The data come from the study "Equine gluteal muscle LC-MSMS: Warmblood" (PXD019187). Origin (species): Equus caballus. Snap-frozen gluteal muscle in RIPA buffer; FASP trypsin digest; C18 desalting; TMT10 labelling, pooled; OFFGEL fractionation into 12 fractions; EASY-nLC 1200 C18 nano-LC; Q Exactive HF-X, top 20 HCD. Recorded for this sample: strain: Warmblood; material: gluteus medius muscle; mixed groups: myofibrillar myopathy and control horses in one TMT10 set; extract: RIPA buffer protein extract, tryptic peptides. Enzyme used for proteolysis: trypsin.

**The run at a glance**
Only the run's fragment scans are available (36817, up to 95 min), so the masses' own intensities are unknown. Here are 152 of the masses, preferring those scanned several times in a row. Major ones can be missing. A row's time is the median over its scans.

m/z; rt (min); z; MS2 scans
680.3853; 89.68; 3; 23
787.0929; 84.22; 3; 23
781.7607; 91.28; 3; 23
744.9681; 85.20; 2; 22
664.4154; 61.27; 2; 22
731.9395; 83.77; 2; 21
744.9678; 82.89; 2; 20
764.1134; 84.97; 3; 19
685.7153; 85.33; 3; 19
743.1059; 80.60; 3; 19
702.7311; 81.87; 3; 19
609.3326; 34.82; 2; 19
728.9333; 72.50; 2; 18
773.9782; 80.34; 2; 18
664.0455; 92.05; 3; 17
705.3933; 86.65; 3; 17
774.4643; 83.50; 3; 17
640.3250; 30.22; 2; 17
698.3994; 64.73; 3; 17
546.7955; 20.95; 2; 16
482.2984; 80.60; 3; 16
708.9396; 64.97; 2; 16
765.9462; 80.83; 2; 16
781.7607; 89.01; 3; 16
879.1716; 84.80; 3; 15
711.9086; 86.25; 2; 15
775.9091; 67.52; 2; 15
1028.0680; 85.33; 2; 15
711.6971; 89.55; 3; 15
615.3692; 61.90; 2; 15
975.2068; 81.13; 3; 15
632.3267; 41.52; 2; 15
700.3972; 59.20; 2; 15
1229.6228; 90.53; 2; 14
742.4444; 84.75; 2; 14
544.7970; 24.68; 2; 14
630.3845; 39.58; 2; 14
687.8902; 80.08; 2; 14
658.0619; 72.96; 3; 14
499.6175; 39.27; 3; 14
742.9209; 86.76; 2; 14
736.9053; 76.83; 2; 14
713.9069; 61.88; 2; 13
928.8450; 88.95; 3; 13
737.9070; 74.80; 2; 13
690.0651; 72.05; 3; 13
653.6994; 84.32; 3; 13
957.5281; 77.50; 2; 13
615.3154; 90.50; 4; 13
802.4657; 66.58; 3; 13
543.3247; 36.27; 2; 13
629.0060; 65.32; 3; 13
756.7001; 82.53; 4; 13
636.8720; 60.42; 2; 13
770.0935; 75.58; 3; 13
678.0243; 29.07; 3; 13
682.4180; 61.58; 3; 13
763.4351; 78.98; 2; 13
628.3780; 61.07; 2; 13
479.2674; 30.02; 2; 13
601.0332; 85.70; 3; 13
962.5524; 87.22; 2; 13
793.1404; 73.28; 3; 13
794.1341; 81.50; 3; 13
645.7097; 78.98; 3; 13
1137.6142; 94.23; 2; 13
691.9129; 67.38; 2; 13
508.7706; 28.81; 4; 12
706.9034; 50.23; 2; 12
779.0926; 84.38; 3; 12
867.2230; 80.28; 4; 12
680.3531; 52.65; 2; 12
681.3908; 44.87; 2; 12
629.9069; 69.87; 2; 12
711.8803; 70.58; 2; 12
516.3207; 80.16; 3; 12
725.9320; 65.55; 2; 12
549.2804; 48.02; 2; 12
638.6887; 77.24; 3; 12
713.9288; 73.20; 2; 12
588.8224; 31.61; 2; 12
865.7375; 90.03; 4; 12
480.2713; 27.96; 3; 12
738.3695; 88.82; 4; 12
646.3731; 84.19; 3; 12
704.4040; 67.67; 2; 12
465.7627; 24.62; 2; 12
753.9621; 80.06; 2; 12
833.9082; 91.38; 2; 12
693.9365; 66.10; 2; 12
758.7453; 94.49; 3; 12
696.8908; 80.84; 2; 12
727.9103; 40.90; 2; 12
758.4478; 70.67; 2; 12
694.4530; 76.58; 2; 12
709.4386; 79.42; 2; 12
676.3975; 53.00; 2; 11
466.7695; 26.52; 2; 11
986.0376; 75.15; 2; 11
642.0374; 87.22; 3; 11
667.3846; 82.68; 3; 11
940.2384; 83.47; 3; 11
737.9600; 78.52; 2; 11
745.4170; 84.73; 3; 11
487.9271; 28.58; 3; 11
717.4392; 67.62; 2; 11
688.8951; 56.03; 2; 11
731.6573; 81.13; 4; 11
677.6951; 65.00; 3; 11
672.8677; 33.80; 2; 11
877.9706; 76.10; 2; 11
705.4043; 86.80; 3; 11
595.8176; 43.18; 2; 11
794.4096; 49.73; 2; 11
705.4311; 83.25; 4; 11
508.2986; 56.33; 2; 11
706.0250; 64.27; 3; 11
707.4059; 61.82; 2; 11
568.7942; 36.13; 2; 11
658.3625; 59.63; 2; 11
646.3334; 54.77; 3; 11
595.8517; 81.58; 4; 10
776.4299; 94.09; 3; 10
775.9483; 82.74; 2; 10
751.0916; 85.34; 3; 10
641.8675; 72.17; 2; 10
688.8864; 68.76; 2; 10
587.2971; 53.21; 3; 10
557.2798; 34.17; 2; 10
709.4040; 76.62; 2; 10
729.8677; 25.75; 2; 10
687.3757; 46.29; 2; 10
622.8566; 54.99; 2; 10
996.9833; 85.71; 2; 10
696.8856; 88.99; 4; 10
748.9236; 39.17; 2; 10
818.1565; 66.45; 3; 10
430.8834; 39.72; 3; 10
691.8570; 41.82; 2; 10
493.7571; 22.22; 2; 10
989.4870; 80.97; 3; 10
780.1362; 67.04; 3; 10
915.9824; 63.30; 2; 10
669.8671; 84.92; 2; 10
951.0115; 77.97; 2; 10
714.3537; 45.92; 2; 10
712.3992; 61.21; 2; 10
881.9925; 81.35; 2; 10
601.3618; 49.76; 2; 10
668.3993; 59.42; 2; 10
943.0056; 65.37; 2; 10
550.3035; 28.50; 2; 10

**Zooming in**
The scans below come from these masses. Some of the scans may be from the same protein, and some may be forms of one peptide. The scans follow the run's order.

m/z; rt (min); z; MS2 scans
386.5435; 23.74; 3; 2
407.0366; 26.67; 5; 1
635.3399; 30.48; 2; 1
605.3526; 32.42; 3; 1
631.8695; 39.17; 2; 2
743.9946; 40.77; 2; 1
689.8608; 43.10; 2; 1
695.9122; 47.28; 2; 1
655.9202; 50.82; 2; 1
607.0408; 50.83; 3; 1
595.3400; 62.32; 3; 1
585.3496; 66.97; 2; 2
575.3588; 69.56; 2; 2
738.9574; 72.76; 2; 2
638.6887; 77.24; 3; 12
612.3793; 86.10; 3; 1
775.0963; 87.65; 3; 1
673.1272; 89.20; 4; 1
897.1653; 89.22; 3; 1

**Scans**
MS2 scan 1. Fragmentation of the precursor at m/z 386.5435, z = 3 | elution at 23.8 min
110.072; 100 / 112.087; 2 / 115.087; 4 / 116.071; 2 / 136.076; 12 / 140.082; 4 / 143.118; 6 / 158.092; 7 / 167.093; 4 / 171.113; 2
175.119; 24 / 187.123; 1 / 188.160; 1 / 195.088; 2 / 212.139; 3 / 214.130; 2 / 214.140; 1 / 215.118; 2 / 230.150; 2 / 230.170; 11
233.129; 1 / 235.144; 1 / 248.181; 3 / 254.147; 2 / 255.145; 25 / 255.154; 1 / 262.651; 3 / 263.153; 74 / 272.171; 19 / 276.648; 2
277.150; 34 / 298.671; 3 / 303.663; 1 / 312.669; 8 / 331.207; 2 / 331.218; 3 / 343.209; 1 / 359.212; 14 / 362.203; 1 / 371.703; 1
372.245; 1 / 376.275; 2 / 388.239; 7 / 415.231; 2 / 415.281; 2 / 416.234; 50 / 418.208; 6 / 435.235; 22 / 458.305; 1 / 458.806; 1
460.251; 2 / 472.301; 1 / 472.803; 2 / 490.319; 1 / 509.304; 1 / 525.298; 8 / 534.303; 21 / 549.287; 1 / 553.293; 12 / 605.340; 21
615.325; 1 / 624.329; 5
Assignment: [+229.1629]-GQHLGSSSR - 55%; [+229.1629]-EGPGAGDGLR - 5%; something else - 40%
More than one sequence is compatible with the scan.
From: Mediator complex subunit 12 (MED12, F6XEF0), if the peptide is right
Peak identities under the best match: [(110.07, "imm(H)"), (175.12, "y1"), (534.30, "b3-H2O"), (230.17, "whole tag"), (158.09, "y1-NH3"), (418.21, "y4-H2O"), (112.09, "imm(R-NH3)"), (276.65, "b3++"), (303.66, "y6++")]

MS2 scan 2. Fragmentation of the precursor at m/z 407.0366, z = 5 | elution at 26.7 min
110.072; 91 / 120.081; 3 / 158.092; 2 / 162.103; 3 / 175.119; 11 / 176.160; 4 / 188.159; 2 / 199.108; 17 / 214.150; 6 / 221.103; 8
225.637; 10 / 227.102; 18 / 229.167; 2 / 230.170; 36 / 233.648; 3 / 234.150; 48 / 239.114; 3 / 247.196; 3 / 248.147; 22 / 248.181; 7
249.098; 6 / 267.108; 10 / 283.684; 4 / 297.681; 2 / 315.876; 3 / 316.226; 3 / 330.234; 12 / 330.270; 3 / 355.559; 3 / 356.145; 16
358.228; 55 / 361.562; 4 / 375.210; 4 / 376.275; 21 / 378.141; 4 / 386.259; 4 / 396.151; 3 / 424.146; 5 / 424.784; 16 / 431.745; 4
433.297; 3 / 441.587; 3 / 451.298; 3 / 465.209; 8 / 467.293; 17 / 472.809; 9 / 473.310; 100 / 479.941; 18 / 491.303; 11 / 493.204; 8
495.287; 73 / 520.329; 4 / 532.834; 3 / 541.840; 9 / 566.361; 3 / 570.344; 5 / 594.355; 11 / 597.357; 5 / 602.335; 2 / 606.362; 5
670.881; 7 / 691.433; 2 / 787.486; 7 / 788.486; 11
Assignment: [+229.1629]-QHVPEEHPK[+229.1629]DK[+229.1629] - 99%
From: Protein unc-45 homolog B (UNC45B, F7AY21)
Peak identities: [(473.31, "y4++"), (110.07, "imm(H)"), (495.29, "b2"), (358.23, "b1"), (230.17, "whole tag"), (248.15, "b2++"), (376.28, "y1"), (479.94, "y8+++"), (227.10, "PE internal"), (467.29, "a2"), (199.11, "PE-CO internal"), (356.15, "PEE internal"), (424.78, "y3++"), (330.23, "a1"), (491.30, "y2"), (594.36, "b3"), (267.11, "EH internal"), (541.84, "y5++"), (493.20, "PEEH internal"), (670.88, "y7++"), (249.10, "EH-H2O internal"), (570.34, "PK[+229.1629]D internal"), (597.36, "y6-H2O++"), (606.36, "y6++"), (361.56, "y5+++"), (378.14, "EEH-H2O internal"), (566.36, "a3"), (396.15, "EEH internal"), (315.88, "y4+++"), (532.83, "y5-H2O++"), (239.11, "EH-CO internal"), (297.68, "b3++")]

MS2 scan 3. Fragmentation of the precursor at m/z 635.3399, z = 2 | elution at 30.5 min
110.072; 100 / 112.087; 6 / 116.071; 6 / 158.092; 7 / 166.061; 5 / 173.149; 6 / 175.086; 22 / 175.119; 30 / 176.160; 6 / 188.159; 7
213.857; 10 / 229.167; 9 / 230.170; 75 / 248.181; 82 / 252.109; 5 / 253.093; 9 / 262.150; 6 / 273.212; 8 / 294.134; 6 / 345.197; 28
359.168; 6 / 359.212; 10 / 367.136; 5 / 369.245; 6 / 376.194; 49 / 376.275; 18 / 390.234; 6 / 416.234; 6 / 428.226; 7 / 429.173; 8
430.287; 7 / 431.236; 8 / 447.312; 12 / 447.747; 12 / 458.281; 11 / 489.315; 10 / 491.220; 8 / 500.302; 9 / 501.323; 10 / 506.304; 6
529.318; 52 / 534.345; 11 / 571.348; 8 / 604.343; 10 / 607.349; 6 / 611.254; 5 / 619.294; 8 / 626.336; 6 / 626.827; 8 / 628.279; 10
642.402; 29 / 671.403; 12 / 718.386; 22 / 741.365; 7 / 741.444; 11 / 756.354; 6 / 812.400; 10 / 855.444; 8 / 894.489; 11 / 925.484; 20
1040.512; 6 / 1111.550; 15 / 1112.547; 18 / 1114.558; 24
Assignment: [+229.1629]-DLAIHDNSR - 99%
From: Protein unc-45 homolog B (UNC45B, F7AY21)
Peak identities: [(110.07, "imm(H)"), (230.17, "whole tag"), (529.32, "b3"), (376.19, "y3"), (175.12, "y1"), (642.40, "b4"), (345.20, "b1"), (925.48, "y8"), (447.75, "b6++"), (458.28, "b2"), (894.49, "b6"), (501.32, "a3"), (628.28, "y5"), (812.40, "y7"), (253.09, "HD internal"), (626.83, "precursor-NH3++"), (491.22, "y4"), (741.37, "y6"), (158.09, "y1-NH3"), (430.29, "a2"), (359.17, "y3-NH3"), (262.15, "y2"), (112.09, "imm(R-NH3)"), (626.34, "precursor-H2O++"), (390.23, "b5++"), (367.14, "HDN internal"), (611.25, "y5-NH3")]

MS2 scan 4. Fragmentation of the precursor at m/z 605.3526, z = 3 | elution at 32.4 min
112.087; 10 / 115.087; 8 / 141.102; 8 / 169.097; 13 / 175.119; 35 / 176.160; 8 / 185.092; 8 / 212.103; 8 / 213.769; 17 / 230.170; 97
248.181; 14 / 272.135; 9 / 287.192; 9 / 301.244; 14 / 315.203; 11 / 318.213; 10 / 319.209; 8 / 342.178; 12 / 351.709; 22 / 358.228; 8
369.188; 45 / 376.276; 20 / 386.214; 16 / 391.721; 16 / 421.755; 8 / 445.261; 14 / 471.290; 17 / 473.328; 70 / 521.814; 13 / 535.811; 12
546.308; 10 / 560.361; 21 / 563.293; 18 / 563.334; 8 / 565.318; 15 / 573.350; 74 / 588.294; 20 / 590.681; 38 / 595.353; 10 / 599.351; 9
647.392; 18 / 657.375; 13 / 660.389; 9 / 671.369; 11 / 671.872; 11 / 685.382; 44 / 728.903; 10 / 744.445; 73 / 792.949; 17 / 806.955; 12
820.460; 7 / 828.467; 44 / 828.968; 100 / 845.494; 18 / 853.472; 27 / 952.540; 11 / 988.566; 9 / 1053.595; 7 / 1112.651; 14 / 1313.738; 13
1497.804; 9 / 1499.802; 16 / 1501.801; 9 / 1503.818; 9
Assignment: [+229.1629]-ENSPIQSIRSPK[+229.1629] - 85%; something else - 15%
From: TOPBP1 interacting checkpoint and replication regulator (TICRR, F6Q003)
Peak identities: [(230.17, "whole tag"), (473.33, "y2"), (560.36, "y3"), (376.28, "y1"), (445.26, "a2"), (671.87, "b10++ iso1"), (671.37, "b10++"), (112.09, "imm(R-NH3)"), (599.35, "precursor-H2O+++")]

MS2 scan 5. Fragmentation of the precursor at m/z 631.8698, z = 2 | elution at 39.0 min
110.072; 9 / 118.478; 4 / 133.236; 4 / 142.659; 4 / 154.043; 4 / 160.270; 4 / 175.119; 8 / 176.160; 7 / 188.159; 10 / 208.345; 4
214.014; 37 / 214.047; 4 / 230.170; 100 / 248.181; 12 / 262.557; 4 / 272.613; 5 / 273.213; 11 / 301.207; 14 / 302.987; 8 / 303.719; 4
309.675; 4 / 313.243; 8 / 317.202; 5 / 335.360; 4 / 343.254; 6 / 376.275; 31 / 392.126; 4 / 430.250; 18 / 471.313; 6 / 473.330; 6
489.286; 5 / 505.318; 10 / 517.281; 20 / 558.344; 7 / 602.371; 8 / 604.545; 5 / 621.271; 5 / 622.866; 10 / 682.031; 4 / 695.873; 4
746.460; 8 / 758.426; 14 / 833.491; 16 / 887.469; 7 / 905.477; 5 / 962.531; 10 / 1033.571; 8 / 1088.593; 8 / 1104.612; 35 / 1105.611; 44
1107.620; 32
Assignment: [+229.1629]-AESLQEK[+229.1629] - 99%
From: Synaptopodin 2-like protein (SYNPO2L, F7DZH1)
Peak identities: [(230.17, "whole tag"), (376.28, "y1"), (517.28, "b3"), (430.25, "b2"), (833.49, "y5"), (301.21, "b1"), (758.43, "b5"), (273.21, "a1"), (622.87, "precursor-H2O++"), (505.32, "y2"), (962.53, "y6"), (746.46, "y4"), (887.47, "b6"), (489.29, "a3")]

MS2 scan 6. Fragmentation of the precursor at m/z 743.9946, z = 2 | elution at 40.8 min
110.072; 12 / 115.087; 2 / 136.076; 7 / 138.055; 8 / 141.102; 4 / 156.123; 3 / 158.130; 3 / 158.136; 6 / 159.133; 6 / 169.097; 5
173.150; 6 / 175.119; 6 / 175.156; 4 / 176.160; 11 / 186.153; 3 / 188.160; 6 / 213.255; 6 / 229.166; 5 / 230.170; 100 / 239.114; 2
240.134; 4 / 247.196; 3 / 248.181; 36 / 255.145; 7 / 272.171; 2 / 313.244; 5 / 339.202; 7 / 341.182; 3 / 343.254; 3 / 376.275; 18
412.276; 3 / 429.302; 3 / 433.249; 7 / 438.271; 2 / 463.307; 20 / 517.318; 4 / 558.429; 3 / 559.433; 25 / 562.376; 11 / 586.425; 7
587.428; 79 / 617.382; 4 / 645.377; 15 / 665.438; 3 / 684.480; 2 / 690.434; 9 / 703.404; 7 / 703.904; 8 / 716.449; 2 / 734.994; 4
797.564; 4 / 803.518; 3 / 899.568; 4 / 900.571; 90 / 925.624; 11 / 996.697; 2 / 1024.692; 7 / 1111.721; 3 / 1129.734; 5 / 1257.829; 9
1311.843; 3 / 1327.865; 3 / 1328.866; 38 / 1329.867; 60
Assignment: [+229.1629]-K[+229.1629]PLQVSK[+229.1629] - 99%
From: Synaptopodin 2-like protein (SYNPO2L, F7DZH1)
Peak identities: [(230.17, "whole tag"), (900.57, "y6"), (587.43, "b1"), (559.43, "a1"), (463.31, "y2"), (376.28, "y1"), (925.62, "b4"), (562.38, "y3"), (690.43, "y4"), (339.20, "PLQ internal"), (1024.69, "b5"), (797.56, "b3"), (734.99, "precursor-H2O++"), (803.52, "y5"), (1111.72, "b6"), (996.70, "a5"), (684.48, "b2"), (438.27, "PLQV internal")]

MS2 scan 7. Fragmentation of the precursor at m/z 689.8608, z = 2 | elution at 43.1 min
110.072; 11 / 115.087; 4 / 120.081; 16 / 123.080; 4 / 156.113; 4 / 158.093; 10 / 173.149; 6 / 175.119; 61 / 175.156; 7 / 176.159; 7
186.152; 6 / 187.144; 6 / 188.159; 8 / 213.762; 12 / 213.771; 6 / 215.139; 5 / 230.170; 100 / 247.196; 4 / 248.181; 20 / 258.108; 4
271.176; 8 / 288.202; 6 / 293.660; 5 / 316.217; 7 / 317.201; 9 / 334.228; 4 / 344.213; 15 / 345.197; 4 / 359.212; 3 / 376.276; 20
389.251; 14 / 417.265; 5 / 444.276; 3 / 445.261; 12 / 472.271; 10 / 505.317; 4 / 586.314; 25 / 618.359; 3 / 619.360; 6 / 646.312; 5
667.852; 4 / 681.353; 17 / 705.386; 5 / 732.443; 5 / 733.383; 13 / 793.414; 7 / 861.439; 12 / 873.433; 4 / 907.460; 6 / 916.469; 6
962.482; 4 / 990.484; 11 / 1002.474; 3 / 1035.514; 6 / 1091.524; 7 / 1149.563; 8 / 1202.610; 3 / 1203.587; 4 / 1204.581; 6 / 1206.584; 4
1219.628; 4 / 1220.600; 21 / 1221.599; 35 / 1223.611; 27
Assignment: [+229.1629]-NQNFQETLR - 99%
From: Protein unc-45 homolog B (UNC45B, F7AY21)
Peak identities: [(230.17, "whole tag"), (175.12, "y1"), (586.31, "b3"), (681.35, "precursor-NH3++"), (120.08, "imm(F)"), (344.21, "b1"), (389.25, "y3"), (733.38, "b4"), (861.44, "b5"), (990.48, "b6"), (472.27, "b2"), (158.09, "y1-NH3"), (271.18, "y2-NH3"), (793.41, "y6"), (1091.52, "b7"), (316.22, "a1"), (1035.51, "y8"), (907.46, "y7"), (288.20, "y2"), (705.39, "a4"), (962.48, "a6"), (444.28, "a2")]

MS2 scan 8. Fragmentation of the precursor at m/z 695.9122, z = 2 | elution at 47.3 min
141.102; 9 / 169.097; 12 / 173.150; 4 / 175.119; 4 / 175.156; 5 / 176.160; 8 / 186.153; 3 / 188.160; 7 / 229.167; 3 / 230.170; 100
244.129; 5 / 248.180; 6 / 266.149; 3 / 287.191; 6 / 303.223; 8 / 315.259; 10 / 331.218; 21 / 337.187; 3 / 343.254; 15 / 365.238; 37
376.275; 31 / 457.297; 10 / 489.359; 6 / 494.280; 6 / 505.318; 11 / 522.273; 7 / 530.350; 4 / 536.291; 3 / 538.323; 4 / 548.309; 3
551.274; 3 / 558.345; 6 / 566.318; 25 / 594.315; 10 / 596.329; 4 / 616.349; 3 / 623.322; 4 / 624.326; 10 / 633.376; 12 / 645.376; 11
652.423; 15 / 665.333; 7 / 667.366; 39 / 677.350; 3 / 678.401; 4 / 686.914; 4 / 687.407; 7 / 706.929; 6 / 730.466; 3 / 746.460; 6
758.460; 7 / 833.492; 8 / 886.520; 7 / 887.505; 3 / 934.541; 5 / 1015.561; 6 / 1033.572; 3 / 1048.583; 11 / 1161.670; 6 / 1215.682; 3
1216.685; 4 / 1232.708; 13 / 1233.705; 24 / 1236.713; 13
Assignment: [+229.1629]-LNTSIQEK[+229.1629] - 99%
From: Protein unc-45 homolog B (UNC45B, F7AY21)
Peak identities: [(230.17, "whole tag"), (376.28, "y1"), (343.25, "b1"), (633.38, "y3"), (1048.58, "y7"), (645.38, "b4"), (505.32, "y2"), (315.26, "a1"), (457.30, "b2"), (833.49, "y5"), (758.46, "b5"), (687.41, "precursor-NH3++"), (886.52, "b6"), (746.46, "y4"), (558.35, "b3"), (1015.56, "b7"), (934.54, "y6"), (686.91, "precursor-H2O++"), (530.35, "a3"), (730.47, "a5"), (616.35, "y3-NH3")]

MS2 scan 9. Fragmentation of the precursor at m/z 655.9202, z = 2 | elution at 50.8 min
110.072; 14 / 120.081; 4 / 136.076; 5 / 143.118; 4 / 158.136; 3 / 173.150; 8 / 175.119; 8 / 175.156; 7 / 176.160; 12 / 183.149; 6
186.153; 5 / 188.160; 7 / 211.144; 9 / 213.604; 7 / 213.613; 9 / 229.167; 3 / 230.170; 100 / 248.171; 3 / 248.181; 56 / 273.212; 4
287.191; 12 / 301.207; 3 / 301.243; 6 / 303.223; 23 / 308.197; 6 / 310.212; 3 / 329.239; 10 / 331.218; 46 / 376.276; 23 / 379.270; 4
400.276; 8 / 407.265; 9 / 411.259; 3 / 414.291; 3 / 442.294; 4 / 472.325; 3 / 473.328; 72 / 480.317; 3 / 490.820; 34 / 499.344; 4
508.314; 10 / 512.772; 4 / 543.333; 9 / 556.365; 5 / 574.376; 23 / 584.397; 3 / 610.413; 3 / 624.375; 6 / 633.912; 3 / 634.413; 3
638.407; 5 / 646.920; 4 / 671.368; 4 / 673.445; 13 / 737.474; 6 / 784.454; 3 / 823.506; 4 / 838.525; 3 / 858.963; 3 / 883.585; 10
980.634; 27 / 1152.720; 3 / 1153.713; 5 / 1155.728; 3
Assignment: [+229.1629]-TPPLVTPK[+229.1629] - 99%
From: Synaptopodin 2-like protein (SYNPO2L, F7DZH1)
Peak identities: [(230.17, "whole tag"), (473.33, "y2"), (331.22, "b1"), (490.82, "y7++"), (980.63, "y7"), (303.22, "a1"), (574.38, "y3"), (376.28, "y1"), (673.45, "y4"), (883.59, "y6"), (508.31, "PPLVT internal"), (407.27, "PPLV internal"), (211.14, "PL internal"), (400.28, "a2"), (737.47, "b5"), (308.20, "PPL internal"), (183.15, "PL-CO internal"), (638.41, "b4"), (556.37, "y3-H2O"), (646.92, "precursor-H2O++"), (442.29, "y6++"), (310.21, "PLV internal"), (838.53, "b6"), (610.41, "a4"), (411.26, "PLVT internal")]

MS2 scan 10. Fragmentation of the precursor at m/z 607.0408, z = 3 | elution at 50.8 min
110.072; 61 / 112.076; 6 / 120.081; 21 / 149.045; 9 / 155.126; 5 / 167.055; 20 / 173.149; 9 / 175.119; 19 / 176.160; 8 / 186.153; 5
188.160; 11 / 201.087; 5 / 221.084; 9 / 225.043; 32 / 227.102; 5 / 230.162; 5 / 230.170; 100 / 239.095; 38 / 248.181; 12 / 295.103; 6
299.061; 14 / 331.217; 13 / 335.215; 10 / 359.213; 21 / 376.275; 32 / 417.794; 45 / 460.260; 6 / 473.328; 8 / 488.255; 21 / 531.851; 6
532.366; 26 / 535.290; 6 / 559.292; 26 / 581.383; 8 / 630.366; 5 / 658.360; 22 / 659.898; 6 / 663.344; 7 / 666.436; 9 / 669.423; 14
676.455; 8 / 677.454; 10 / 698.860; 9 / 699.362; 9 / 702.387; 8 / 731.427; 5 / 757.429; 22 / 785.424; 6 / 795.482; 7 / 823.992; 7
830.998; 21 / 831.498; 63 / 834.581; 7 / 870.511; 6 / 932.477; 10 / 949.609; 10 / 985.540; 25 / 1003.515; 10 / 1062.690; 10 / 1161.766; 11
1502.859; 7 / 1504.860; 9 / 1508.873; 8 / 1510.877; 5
Assignment: [+229.1629]-EEAVVLDTK[+229.1629]K[+229.1629] - 99%
From: Protein unc-45 homolog B (UNC45B, F7AY21)
Peak identities: [(230.17, "whole tag"), (417.79, "y3++"), (376.28, "y1"), (559.29, "b3"), (985.54, "b7"), (658.36, "b4"), (757.43, "b5"), (488.26, "b2"), (359.21, "b1"), (331.22, "a1"), (1161.77, "y6"), (1062.69, "y5"), (949.61, "y4"), (666.44, "y8++"), (581.38, "y6++"), (834.58, "y3"), (460.26, "a2"), (531.85, "y5++"), (870.51, "b6"), (630.37, "a4")]

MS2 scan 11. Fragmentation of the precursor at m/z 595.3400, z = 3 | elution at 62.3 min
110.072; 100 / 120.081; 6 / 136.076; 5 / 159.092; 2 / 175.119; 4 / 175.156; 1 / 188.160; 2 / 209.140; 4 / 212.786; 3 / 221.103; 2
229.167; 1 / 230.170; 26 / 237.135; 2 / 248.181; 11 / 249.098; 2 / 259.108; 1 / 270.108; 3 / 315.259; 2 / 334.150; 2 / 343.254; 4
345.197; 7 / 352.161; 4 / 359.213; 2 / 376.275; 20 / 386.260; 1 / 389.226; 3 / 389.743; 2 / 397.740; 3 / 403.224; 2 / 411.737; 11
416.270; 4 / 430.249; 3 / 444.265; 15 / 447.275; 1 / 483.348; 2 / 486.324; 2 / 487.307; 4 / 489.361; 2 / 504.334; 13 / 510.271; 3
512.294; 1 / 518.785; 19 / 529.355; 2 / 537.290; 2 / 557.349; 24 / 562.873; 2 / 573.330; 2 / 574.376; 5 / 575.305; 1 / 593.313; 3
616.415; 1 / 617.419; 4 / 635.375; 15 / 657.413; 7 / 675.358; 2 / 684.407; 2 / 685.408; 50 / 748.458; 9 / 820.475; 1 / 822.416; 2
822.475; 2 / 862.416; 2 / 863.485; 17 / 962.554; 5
Assignment: [+229.1629]-DVLQHVDIMQK[+229.1629] - 99%
From: Monoglyceride lipase (MGLL, A0A9L0S5L9)
Peak identities: [(110.07, "imm(H)"), (685.41, "b4"), (230.17, "whole tag"), (557.35, "b3"), (376.28, "y1"), (518.79, "b7++"), (863.49, "y5"), (635.38, "y3"), (444.27, "b2"), (504.33, "y2"), (411.74, "b5++"), (748.46, "y4"), (657.41, "a4"), (345.20, "b1"), (962.55, "y6"), (352.16, "HVD internal"), (209.14, "HV-CO internal"), (416.27, "a2"), (487.31, "y2-NH3"), (510.27, "b7-NH3++"), (529.36, "a3"), (237.14, "HV internal"), (403.22, "b5-NH3++"), (822.48, "b5"), (486.32, "y2-H2O")]

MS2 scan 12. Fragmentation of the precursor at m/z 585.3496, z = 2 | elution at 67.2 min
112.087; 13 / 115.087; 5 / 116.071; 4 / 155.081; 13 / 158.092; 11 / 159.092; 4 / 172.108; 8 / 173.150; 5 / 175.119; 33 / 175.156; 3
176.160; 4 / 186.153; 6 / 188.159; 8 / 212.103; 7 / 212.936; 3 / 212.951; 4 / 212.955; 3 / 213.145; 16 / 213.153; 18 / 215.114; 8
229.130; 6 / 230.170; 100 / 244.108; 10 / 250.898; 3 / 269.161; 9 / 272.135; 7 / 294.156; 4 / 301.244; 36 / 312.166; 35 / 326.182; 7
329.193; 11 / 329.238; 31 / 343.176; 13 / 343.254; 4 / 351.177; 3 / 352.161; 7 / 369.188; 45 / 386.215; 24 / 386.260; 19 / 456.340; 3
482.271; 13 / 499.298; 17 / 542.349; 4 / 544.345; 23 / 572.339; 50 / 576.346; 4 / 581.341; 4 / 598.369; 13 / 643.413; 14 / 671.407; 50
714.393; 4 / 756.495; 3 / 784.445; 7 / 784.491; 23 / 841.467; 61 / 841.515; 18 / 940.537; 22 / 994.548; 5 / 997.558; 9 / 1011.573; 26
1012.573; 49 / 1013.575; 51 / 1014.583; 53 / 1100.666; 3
Assignment: [+229.1629]-VGWVLGPGR - 99%
From: Kynurenine--oxoglutarate transaminase 1 (KYAT1, A0A3Q2H247)
Peak identities: [(230.17, "whole tag"), (841.47, "y8"), (671.41, "b4"), (572.34, "b3"), (369.19, "y4-NH3"), (301.24, "a1"), (312.17, "y3-NH3"), (175.12, "y1"), (329.24, "b1"), (386.22, "y4"), (544.35, "a3"), (784.49, "b5"), (386.26, "b2"), (841.52, "b6"), (499.30, "y5"), (643.41, "a4"), (343.18, "GWV internal"), (482.27, "y5-NH3"), (155.08, "GP internal"), (112.09, "imm(R-NH3)"), (598.37, "y6"), (158.09, "y1-NH3"), (329.19, "y3"), (244.11, "GW internal"), (215.11, "y2-NH3"), (784.45, "y7"), (212.10, "GPG internal"), (159.09, "imm(W)"), (581.34, "y6-NH3"), (576.35, "precursor-H2O++"), (756.50, "a5")]

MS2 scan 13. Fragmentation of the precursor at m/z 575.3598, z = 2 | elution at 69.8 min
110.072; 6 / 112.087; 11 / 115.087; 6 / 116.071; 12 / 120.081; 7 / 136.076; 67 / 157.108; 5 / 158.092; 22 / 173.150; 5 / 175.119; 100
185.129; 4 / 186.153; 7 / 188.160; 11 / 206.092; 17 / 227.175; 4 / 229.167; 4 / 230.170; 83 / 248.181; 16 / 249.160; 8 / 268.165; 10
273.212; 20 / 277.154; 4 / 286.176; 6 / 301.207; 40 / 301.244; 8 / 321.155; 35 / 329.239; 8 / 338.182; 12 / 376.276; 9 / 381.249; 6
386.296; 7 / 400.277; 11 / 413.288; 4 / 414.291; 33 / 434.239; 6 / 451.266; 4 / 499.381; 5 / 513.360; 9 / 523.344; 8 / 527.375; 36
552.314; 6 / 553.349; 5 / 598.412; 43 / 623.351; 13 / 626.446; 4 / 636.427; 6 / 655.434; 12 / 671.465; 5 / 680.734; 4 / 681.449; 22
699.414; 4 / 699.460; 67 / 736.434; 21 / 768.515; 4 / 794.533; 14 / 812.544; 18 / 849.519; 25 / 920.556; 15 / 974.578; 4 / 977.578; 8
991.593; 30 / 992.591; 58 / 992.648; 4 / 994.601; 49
Assignment: [+229.1629]-ALLATLYR - 99%
From: Protein unc-45 homolog B (UNC45B, F7AY21)
Peak identities: [(175.12, "y1"), (230.17, "whole tag"), (699.46, "b5"), (136.08, "imm(Y)"), (598.41, "b4"), (301.21, "b1"), (527.38, "b3"), (321.16, "y2-NH3"), (414.29, "b2"), (849.52, "y7"), (158.09, "y1-NH3"), (681.45, "b5-H2O"), (736.43, "y6"), (273.21, "a1"), (812.54, "b6"), (794.53, "b6-H2O"), (623.35, "y5"), (338.18, "y2"), (112.09, "imm(R-NH3)"), (268.17, "LAT-H2O internal"), (249.16, "LY-CO internal"), (386.30, "a2"), (552.31, "y4"), (434.24, "y3-NH3"), (286.18, "LAT internal"), (157.11, "y1-H2O"), (499.38, "a3"), (671.47, "a5"), (277.15, "LY internal"), (227.18, "LL internal"), (451.27, "y3"), (185.13, "LA internal")]

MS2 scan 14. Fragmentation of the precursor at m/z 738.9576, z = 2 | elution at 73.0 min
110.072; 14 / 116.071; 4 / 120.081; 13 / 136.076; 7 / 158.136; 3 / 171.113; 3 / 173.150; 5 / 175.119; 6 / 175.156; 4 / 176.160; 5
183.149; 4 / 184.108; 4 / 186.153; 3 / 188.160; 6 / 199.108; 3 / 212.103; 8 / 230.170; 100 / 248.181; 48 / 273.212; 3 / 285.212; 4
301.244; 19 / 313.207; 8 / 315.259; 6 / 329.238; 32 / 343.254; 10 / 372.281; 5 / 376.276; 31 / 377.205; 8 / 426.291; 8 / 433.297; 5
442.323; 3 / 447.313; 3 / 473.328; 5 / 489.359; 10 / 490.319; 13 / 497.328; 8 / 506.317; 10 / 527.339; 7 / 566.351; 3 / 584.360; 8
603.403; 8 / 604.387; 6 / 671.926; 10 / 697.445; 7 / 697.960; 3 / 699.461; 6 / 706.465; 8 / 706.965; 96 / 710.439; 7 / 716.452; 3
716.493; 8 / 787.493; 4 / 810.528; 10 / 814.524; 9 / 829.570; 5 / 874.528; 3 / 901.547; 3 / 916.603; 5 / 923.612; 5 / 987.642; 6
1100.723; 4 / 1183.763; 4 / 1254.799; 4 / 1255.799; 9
Assignment: [+229.1629]-M[+15.9949]LASILINK[+229.1629] - 90%
From: Protein unc-45 homolog B (UNC45B, F7AY21)
Peak identities: [(230.17, "whole tag"), (706.97, "precursor-CH4SO++"), (376.28, "y1"), (490.32, "y2"), (810.53, "b6-CH4SO"), (426.29, "b2-CH4SO"), (497.33, "b3-CH4SO"), (377.21, "b1"), (584.36, "b4-CH4SO"), (603.40, "y3"), (716.49, "y4"), (697.45, "b5-CH4SO"), (699.46, "y4-NH3"), (916.60, "y6"), (923.61, "b7-CH4SO"), (829.57, "y5"), (1100.72, "y8"), (874.53, "b6")]
Probable second peptide in the scan: [+229.1629]-LYPIANGNNQSPIDIK[+229.1629]/3 at m/z 739.08, with y2 489.36, b2 506.32, y3 604.39, b4 716.45, b5 787.49, y5 814.52, b6 901.55

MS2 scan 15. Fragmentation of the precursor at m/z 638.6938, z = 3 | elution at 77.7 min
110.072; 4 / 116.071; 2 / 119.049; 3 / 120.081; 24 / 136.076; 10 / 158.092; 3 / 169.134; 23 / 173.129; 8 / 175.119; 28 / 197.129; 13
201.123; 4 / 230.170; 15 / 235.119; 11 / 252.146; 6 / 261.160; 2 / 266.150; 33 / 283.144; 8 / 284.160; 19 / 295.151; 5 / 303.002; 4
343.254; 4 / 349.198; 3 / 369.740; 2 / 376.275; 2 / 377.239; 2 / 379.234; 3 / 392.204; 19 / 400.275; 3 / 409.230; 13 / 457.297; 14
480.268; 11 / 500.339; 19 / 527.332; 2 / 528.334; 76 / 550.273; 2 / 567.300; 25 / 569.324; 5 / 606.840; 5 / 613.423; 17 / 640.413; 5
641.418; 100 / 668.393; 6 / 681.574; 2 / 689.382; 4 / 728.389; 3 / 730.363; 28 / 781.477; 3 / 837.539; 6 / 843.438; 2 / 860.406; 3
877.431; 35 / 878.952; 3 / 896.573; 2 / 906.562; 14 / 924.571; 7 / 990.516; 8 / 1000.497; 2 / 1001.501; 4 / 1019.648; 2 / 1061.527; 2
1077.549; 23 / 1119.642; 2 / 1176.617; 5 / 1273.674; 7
Assignment: [+229.1629]-GLGAIPVSIFYSAPHR - 99%
From: Kynurenine--oxoglutarate transaminase 1 (KYAT1, A0A3Q2H247)
Peak identities: [(641.42, "b5"), (528.33, "b4"), (877.43, "y7"), (266.15, "PVS-H2O internal"), (730.36, "y6"), (175.12, "y1"), (567.30, "y5"), (120.08, "imm(F)"), (1077.55, "y9"), (169.13, "PV-CO internal"), (500.34, "a4"), (392.20, "y3-NH3"), (284.16, "PVS internal"), (613.42, "a5"), (230.17, "whole tag"), (906.56, "b8-H2O"), (457.30, "b3"), (197.13, "PV internal"), (409.23, "y3"), (235.12, "PH internal"), (480.27, "y4"), (136.08, "imm(Y)"), (990.52, "y8"), (173.13, "SI-CO internal"), (924.57, "b8"), (1273.67, "y11"), (837.54, "b7"), (295.15, "y2-NH3"), (1176.62, "y10"), (110.07, "imm(H)"), (201.12, "SI internal"), (158.09, "y1-NH3"), (400.28, "b2"), (860.41, "y7-NH3"), (896.57, "a8"), (550.27, "y5-NH3"), (1019.65, "b9-H2O"), (261.16, "IF internal")]

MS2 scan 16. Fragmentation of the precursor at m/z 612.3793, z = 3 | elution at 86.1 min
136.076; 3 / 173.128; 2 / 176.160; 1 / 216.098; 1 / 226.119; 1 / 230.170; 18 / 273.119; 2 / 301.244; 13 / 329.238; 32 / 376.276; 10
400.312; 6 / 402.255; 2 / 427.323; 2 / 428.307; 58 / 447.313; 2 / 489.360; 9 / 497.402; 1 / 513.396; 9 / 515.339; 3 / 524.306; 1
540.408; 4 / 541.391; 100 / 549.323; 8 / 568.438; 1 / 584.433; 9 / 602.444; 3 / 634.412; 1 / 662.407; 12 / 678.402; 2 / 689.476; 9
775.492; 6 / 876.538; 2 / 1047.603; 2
Assignment: [+229.1629]-ATFIITNGVSLLK[+229.1629] - 99%
From: Protein unc-45 homolog B (UNC45B, F7AY21)
Peak identities: [(230.17, "whole tag"), (662.41, "b4"), (376.28, "y1"), (689.48, "y4"), (584.43, "y3-H2O"), (489.36, "y2"), (549.32, "b3"), (775.49, "b5"), (602.44, "y3"), (402.26, "b2"), (1047.60, "b8"), (876.54, "b6"), (634.41, "a4")]

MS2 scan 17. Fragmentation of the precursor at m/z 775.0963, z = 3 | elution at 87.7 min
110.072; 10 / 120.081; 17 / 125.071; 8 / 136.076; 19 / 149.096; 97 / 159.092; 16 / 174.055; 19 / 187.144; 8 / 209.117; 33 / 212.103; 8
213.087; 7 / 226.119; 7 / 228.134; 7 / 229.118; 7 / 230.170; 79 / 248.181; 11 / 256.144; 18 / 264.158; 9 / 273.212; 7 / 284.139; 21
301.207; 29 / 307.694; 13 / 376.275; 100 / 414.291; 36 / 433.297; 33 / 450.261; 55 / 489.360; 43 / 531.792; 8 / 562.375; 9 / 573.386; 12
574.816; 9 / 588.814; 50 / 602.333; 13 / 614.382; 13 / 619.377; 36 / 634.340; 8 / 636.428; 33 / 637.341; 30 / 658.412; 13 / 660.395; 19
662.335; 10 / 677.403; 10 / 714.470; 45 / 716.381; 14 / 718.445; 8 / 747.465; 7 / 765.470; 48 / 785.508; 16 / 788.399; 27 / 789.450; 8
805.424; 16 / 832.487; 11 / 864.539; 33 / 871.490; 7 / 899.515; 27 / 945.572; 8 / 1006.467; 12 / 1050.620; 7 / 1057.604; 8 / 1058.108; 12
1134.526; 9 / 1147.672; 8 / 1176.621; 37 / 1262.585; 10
Assignment: [+229.1629]-RLDGIDYNPWVEFIK[+229.1629] - 99%
From: Kynurenine--oxoglutarate transaminase 1 (KYAT1, A0A3Q2H247)
Peak identities: [(376.28, "y1"), (230.17, "whole tag"), (450.26, "b6++"), (588.81, "b8++"), (765.47, "y4"), (489.36, "y2"), (1176.62, "b8"), (864.54, "y5"), (636.43, "y3"), (637.34, "b9++"), (899.52, "b6"), (284.14, "PW internal"), (136.08, "imm(Y)"), (256.14, "PW-CO internal"), (120.08, "imm(F)"), (159.09, "imm(W)"), (614.38, "b3"), (307.69, "b3++"), (212.10, "NP internal"), (1147.67, "y7"), (531.79, "b7++"), (1050.62, "y6"), (747.47, "y4-H2O"), (229.12, "LD internal")]

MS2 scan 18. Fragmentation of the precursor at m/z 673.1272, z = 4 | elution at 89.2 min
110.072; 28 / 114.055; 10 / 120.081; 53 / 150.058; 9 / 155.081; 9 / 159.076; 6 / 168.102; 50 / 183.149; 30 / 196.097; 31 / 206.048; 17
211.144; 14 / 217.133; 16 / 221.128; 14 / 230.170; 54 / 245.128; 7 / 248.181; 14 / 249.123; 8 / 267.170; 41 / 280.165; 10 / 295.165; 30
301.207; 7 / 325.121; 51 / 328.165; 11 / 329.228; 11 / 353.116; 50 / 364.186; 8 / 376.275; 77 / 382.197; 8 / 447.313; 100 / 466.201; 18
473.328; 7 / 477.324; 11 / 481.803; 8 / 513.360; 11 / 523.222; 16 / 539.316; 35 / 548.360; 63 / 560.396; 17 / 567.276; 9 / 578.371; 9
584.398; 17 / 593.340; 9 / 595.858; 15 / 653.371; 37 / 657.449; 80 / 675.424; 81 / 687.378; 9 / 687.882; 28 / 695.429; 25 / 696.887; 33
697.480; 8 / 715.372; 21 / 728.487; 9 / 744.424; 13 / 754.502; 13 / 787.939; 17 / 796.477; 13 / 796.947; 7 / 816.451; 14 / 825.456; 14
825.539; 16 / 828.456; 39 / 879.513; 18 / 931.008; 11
Assignment: [+229.1629]-ALVAIGAHDLDSLSGPFTFTAK[+229.1629] - 99%
From: Phenylalanine--tRNA ligase beta subunit (FARSB, F6URU4)
Peak identities: [(447.31, "y2"), (376.28, "y1"), (548.36, "y3"), (230.17, "whole tag"), (120.08, "imm(F)"), (653.37, "b11++"), (539.32, "b9++"), (696.89, "b12++"), (687.88, "b12-H2O++"), (110.07, "imm(H)"), (695.43, "y4"), (584.40, "b4"), (787.94, "b14-H2O++"), (217.13, "PF-CO internal"), (825.54, "b7"), (595.86, "b10++"), (221.13, "FT-CO internal"), (816.45, "b15-H2O++"), (825.46, "b15++"), (796.48, "y5"), (754.50, "b6"), (744.42, "b13-H2O++"), (513.36, "b3"), (155.08, "GP internal"), (697.48, "b5"), (249.12, "FT internal"), (481.80, "b8++"), (245.13, "PF internal"), (301.21, "b1"), (796.95, "b14++")]

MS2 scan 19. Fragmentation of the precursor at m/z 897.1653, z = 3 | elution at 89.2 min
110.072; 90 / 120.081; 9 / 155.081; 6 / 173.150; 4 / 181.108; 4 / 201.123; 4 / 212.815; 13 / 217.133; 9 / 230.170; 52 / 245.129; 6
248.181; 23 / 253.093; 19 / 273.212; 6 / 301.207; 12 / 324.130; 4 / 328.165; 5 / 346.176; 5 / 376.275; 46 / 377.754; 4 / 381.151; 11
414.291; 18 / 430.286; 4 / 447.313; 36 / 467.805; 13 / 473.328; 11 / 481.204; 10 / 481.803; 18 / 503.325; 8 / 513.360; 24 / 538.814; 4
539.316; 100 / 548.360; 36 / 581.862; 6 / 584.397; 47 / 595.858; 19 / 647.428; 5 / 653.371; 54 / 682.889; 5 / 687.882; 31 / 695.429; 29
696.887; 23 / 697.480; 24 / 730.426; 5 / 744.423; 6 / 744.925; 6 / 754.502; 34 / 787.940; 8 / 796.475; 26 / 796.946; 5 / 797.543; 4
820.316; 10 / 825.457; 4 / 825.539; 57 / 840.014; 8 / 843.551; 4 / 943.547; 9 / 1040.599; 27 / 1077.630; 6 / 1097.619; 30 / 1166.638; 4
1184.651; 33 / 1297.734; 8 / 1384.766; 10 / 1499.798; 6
Same neutral mass as scan 18, at another charge and at about the same time. The peaks in common include scan 18's b12++, b14++, b15++, y1, y2, y3, y4 and y5.
Assignment: [+229.1629]-ALVAIGAHDLDSLSGPFTFTAK[+229.1629] - 99%
From: Phenylalanine--tRNA ligase beta subunit (FARSB, F6URU4)
Peak identities: [(539.32, "b9++"), (110.07, "imm(H)"), (825.54, "b7"), (653.37, "b11++"), (230.17, "whole tag"), (584.40, "b4"), (376.28, "y1"), (548.36, "y3"), (447.31, "y2"), (754.50, "b6"), (1184.65, "y9"), (687.88, "b12-H2O++"), (1097.62, "y8"), (695.43, "y4"), (1040.60, "y7"), (796.48, "y5"), (697.48, "b5"), (513.36, "b3"), (696.89, "b12++"), (595.86, "b10++"), (253.09, "HD internal"), (481.80, "b8++"), (414.29, "b2"), (301.21, "b1"), (381.15, "GAHD internal"), (1384.77, "y11"), (481.20, "HDLD internal"), (217.13, "PF-CO internal"), (120.08, "imm(F)"), (943.55, "y6"), (1297.73, "y10"), (787.94, "b14-H2O++"), (1499.80, "y12"), (245.13, "PF internal"), (1077.63, "b9"), (273.21, "a1"), (744.93, "b13-H2O++ iso1"), (155.08, "GP internal"), (744.42, "b13-H2O++"), (796.95, "b14++"), (328.17, "PFT-H2O internal"), (346.18, "PFT internal"), (825.46, "b15++"), (797.54, "a7"), (1166.64, "y9-H2O"), (201.12, "SL internal"), (430.29, "y2-NH3"), (324.13, "AHD internal")]

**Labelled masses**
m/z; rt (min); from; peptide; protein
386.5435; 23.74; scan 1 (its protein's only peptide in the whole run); [+229.1629]-GQHLGSSSR (uncertain); MED12, if the peptide is right (rests on one peptide)
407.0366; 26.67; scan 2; [+229.1629]-QHVPEEHPK[+229.1629]DK[+229.1629]; UNC45B
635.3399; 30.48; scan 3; [+229.1629]-DLAIHDNSR; UNC45B
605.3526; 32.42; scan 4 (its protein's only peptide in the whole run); [+229.1629]-ENSPIQSIRSPK[+229.1629]; TICRR (rests on one peptide)
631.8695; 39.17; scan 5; [+229.1629]-AESLQEK[+229.1629]; SYNPO2L
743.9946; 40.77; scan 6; [+229.1629]-K[+229.1629]PLQVSK[+229.1629]; SYNPO2L
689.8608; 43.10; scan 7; [+229.1629]-NQNFQETLR; UNC45B
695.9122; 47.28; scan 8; [+229.1629]-LNTSIQEK[+229.1629]; UNC45B
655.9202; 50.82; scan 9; [+229.1629]-TPPLVTPK[+229.1629]; SYNPO2L
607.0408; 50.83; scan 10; [+229.1629]-EEAVVLDTK[+229.1629]K[+229.1629]; UNC45B
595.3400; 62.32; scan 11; [+229.1629]-DVLQHVDIMQK[+229.1629]; MGLL
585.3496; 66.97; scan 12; [+229.1629]-VGWVLGPGR; KYAT1
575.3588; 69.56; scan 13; [+229.1629]-ALLATLYR; UNC45B
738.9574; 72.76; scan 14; [+229.1629]-M[+15.9949]LASILINK[+229.1629]; UNC45B
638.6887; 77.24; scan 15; [+229.1629]-GLGAIPVSIFYSAPHR; KYAT1
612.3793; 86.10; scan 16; [+229.1629]-ATFIITNGVSLLK[+229.1629]; UNC45B
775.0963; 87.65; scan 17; [+229.1629]-RLDGIDYNPWVEFIK[+229.1629]; KYAT1
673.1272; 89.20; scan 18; [+229.1629]-ALVAIGAHDLDSLSGPFTFTAK[+229.1629]; FARSB
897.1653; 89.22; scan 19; [+229.1629]-ALVAIGAHDLDSLSGPFTFTAK[+229.1629]; FARSB

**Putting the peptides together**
- Scans 2, 3, 7, 8, 10, 13, 14 and 16: 8 peptides of Protein unc-45 homolog B (UNC45B, F7AY21). These scans cover residues 40-47, 110-118, 120-127, 264-273, 311-319, 353-361, 455-467 and 604-614 of its 931 residues.
- Scans 5, 6 and 9: 3 peptides of Synaptopodin 2-like protein (SYNPO2L, F7DZH1). These scans cover residues 29-35, 308-314 and 746-753 of its 1031 residues.
- Scans 12, 15 and 17: 3 peptides of Kynurenine--oxoglutarate transaminase 1 (KYAT1, A0A3Q2H247). These scans cover residues 111-125, 358-366 and 477-492 of its 526 residues.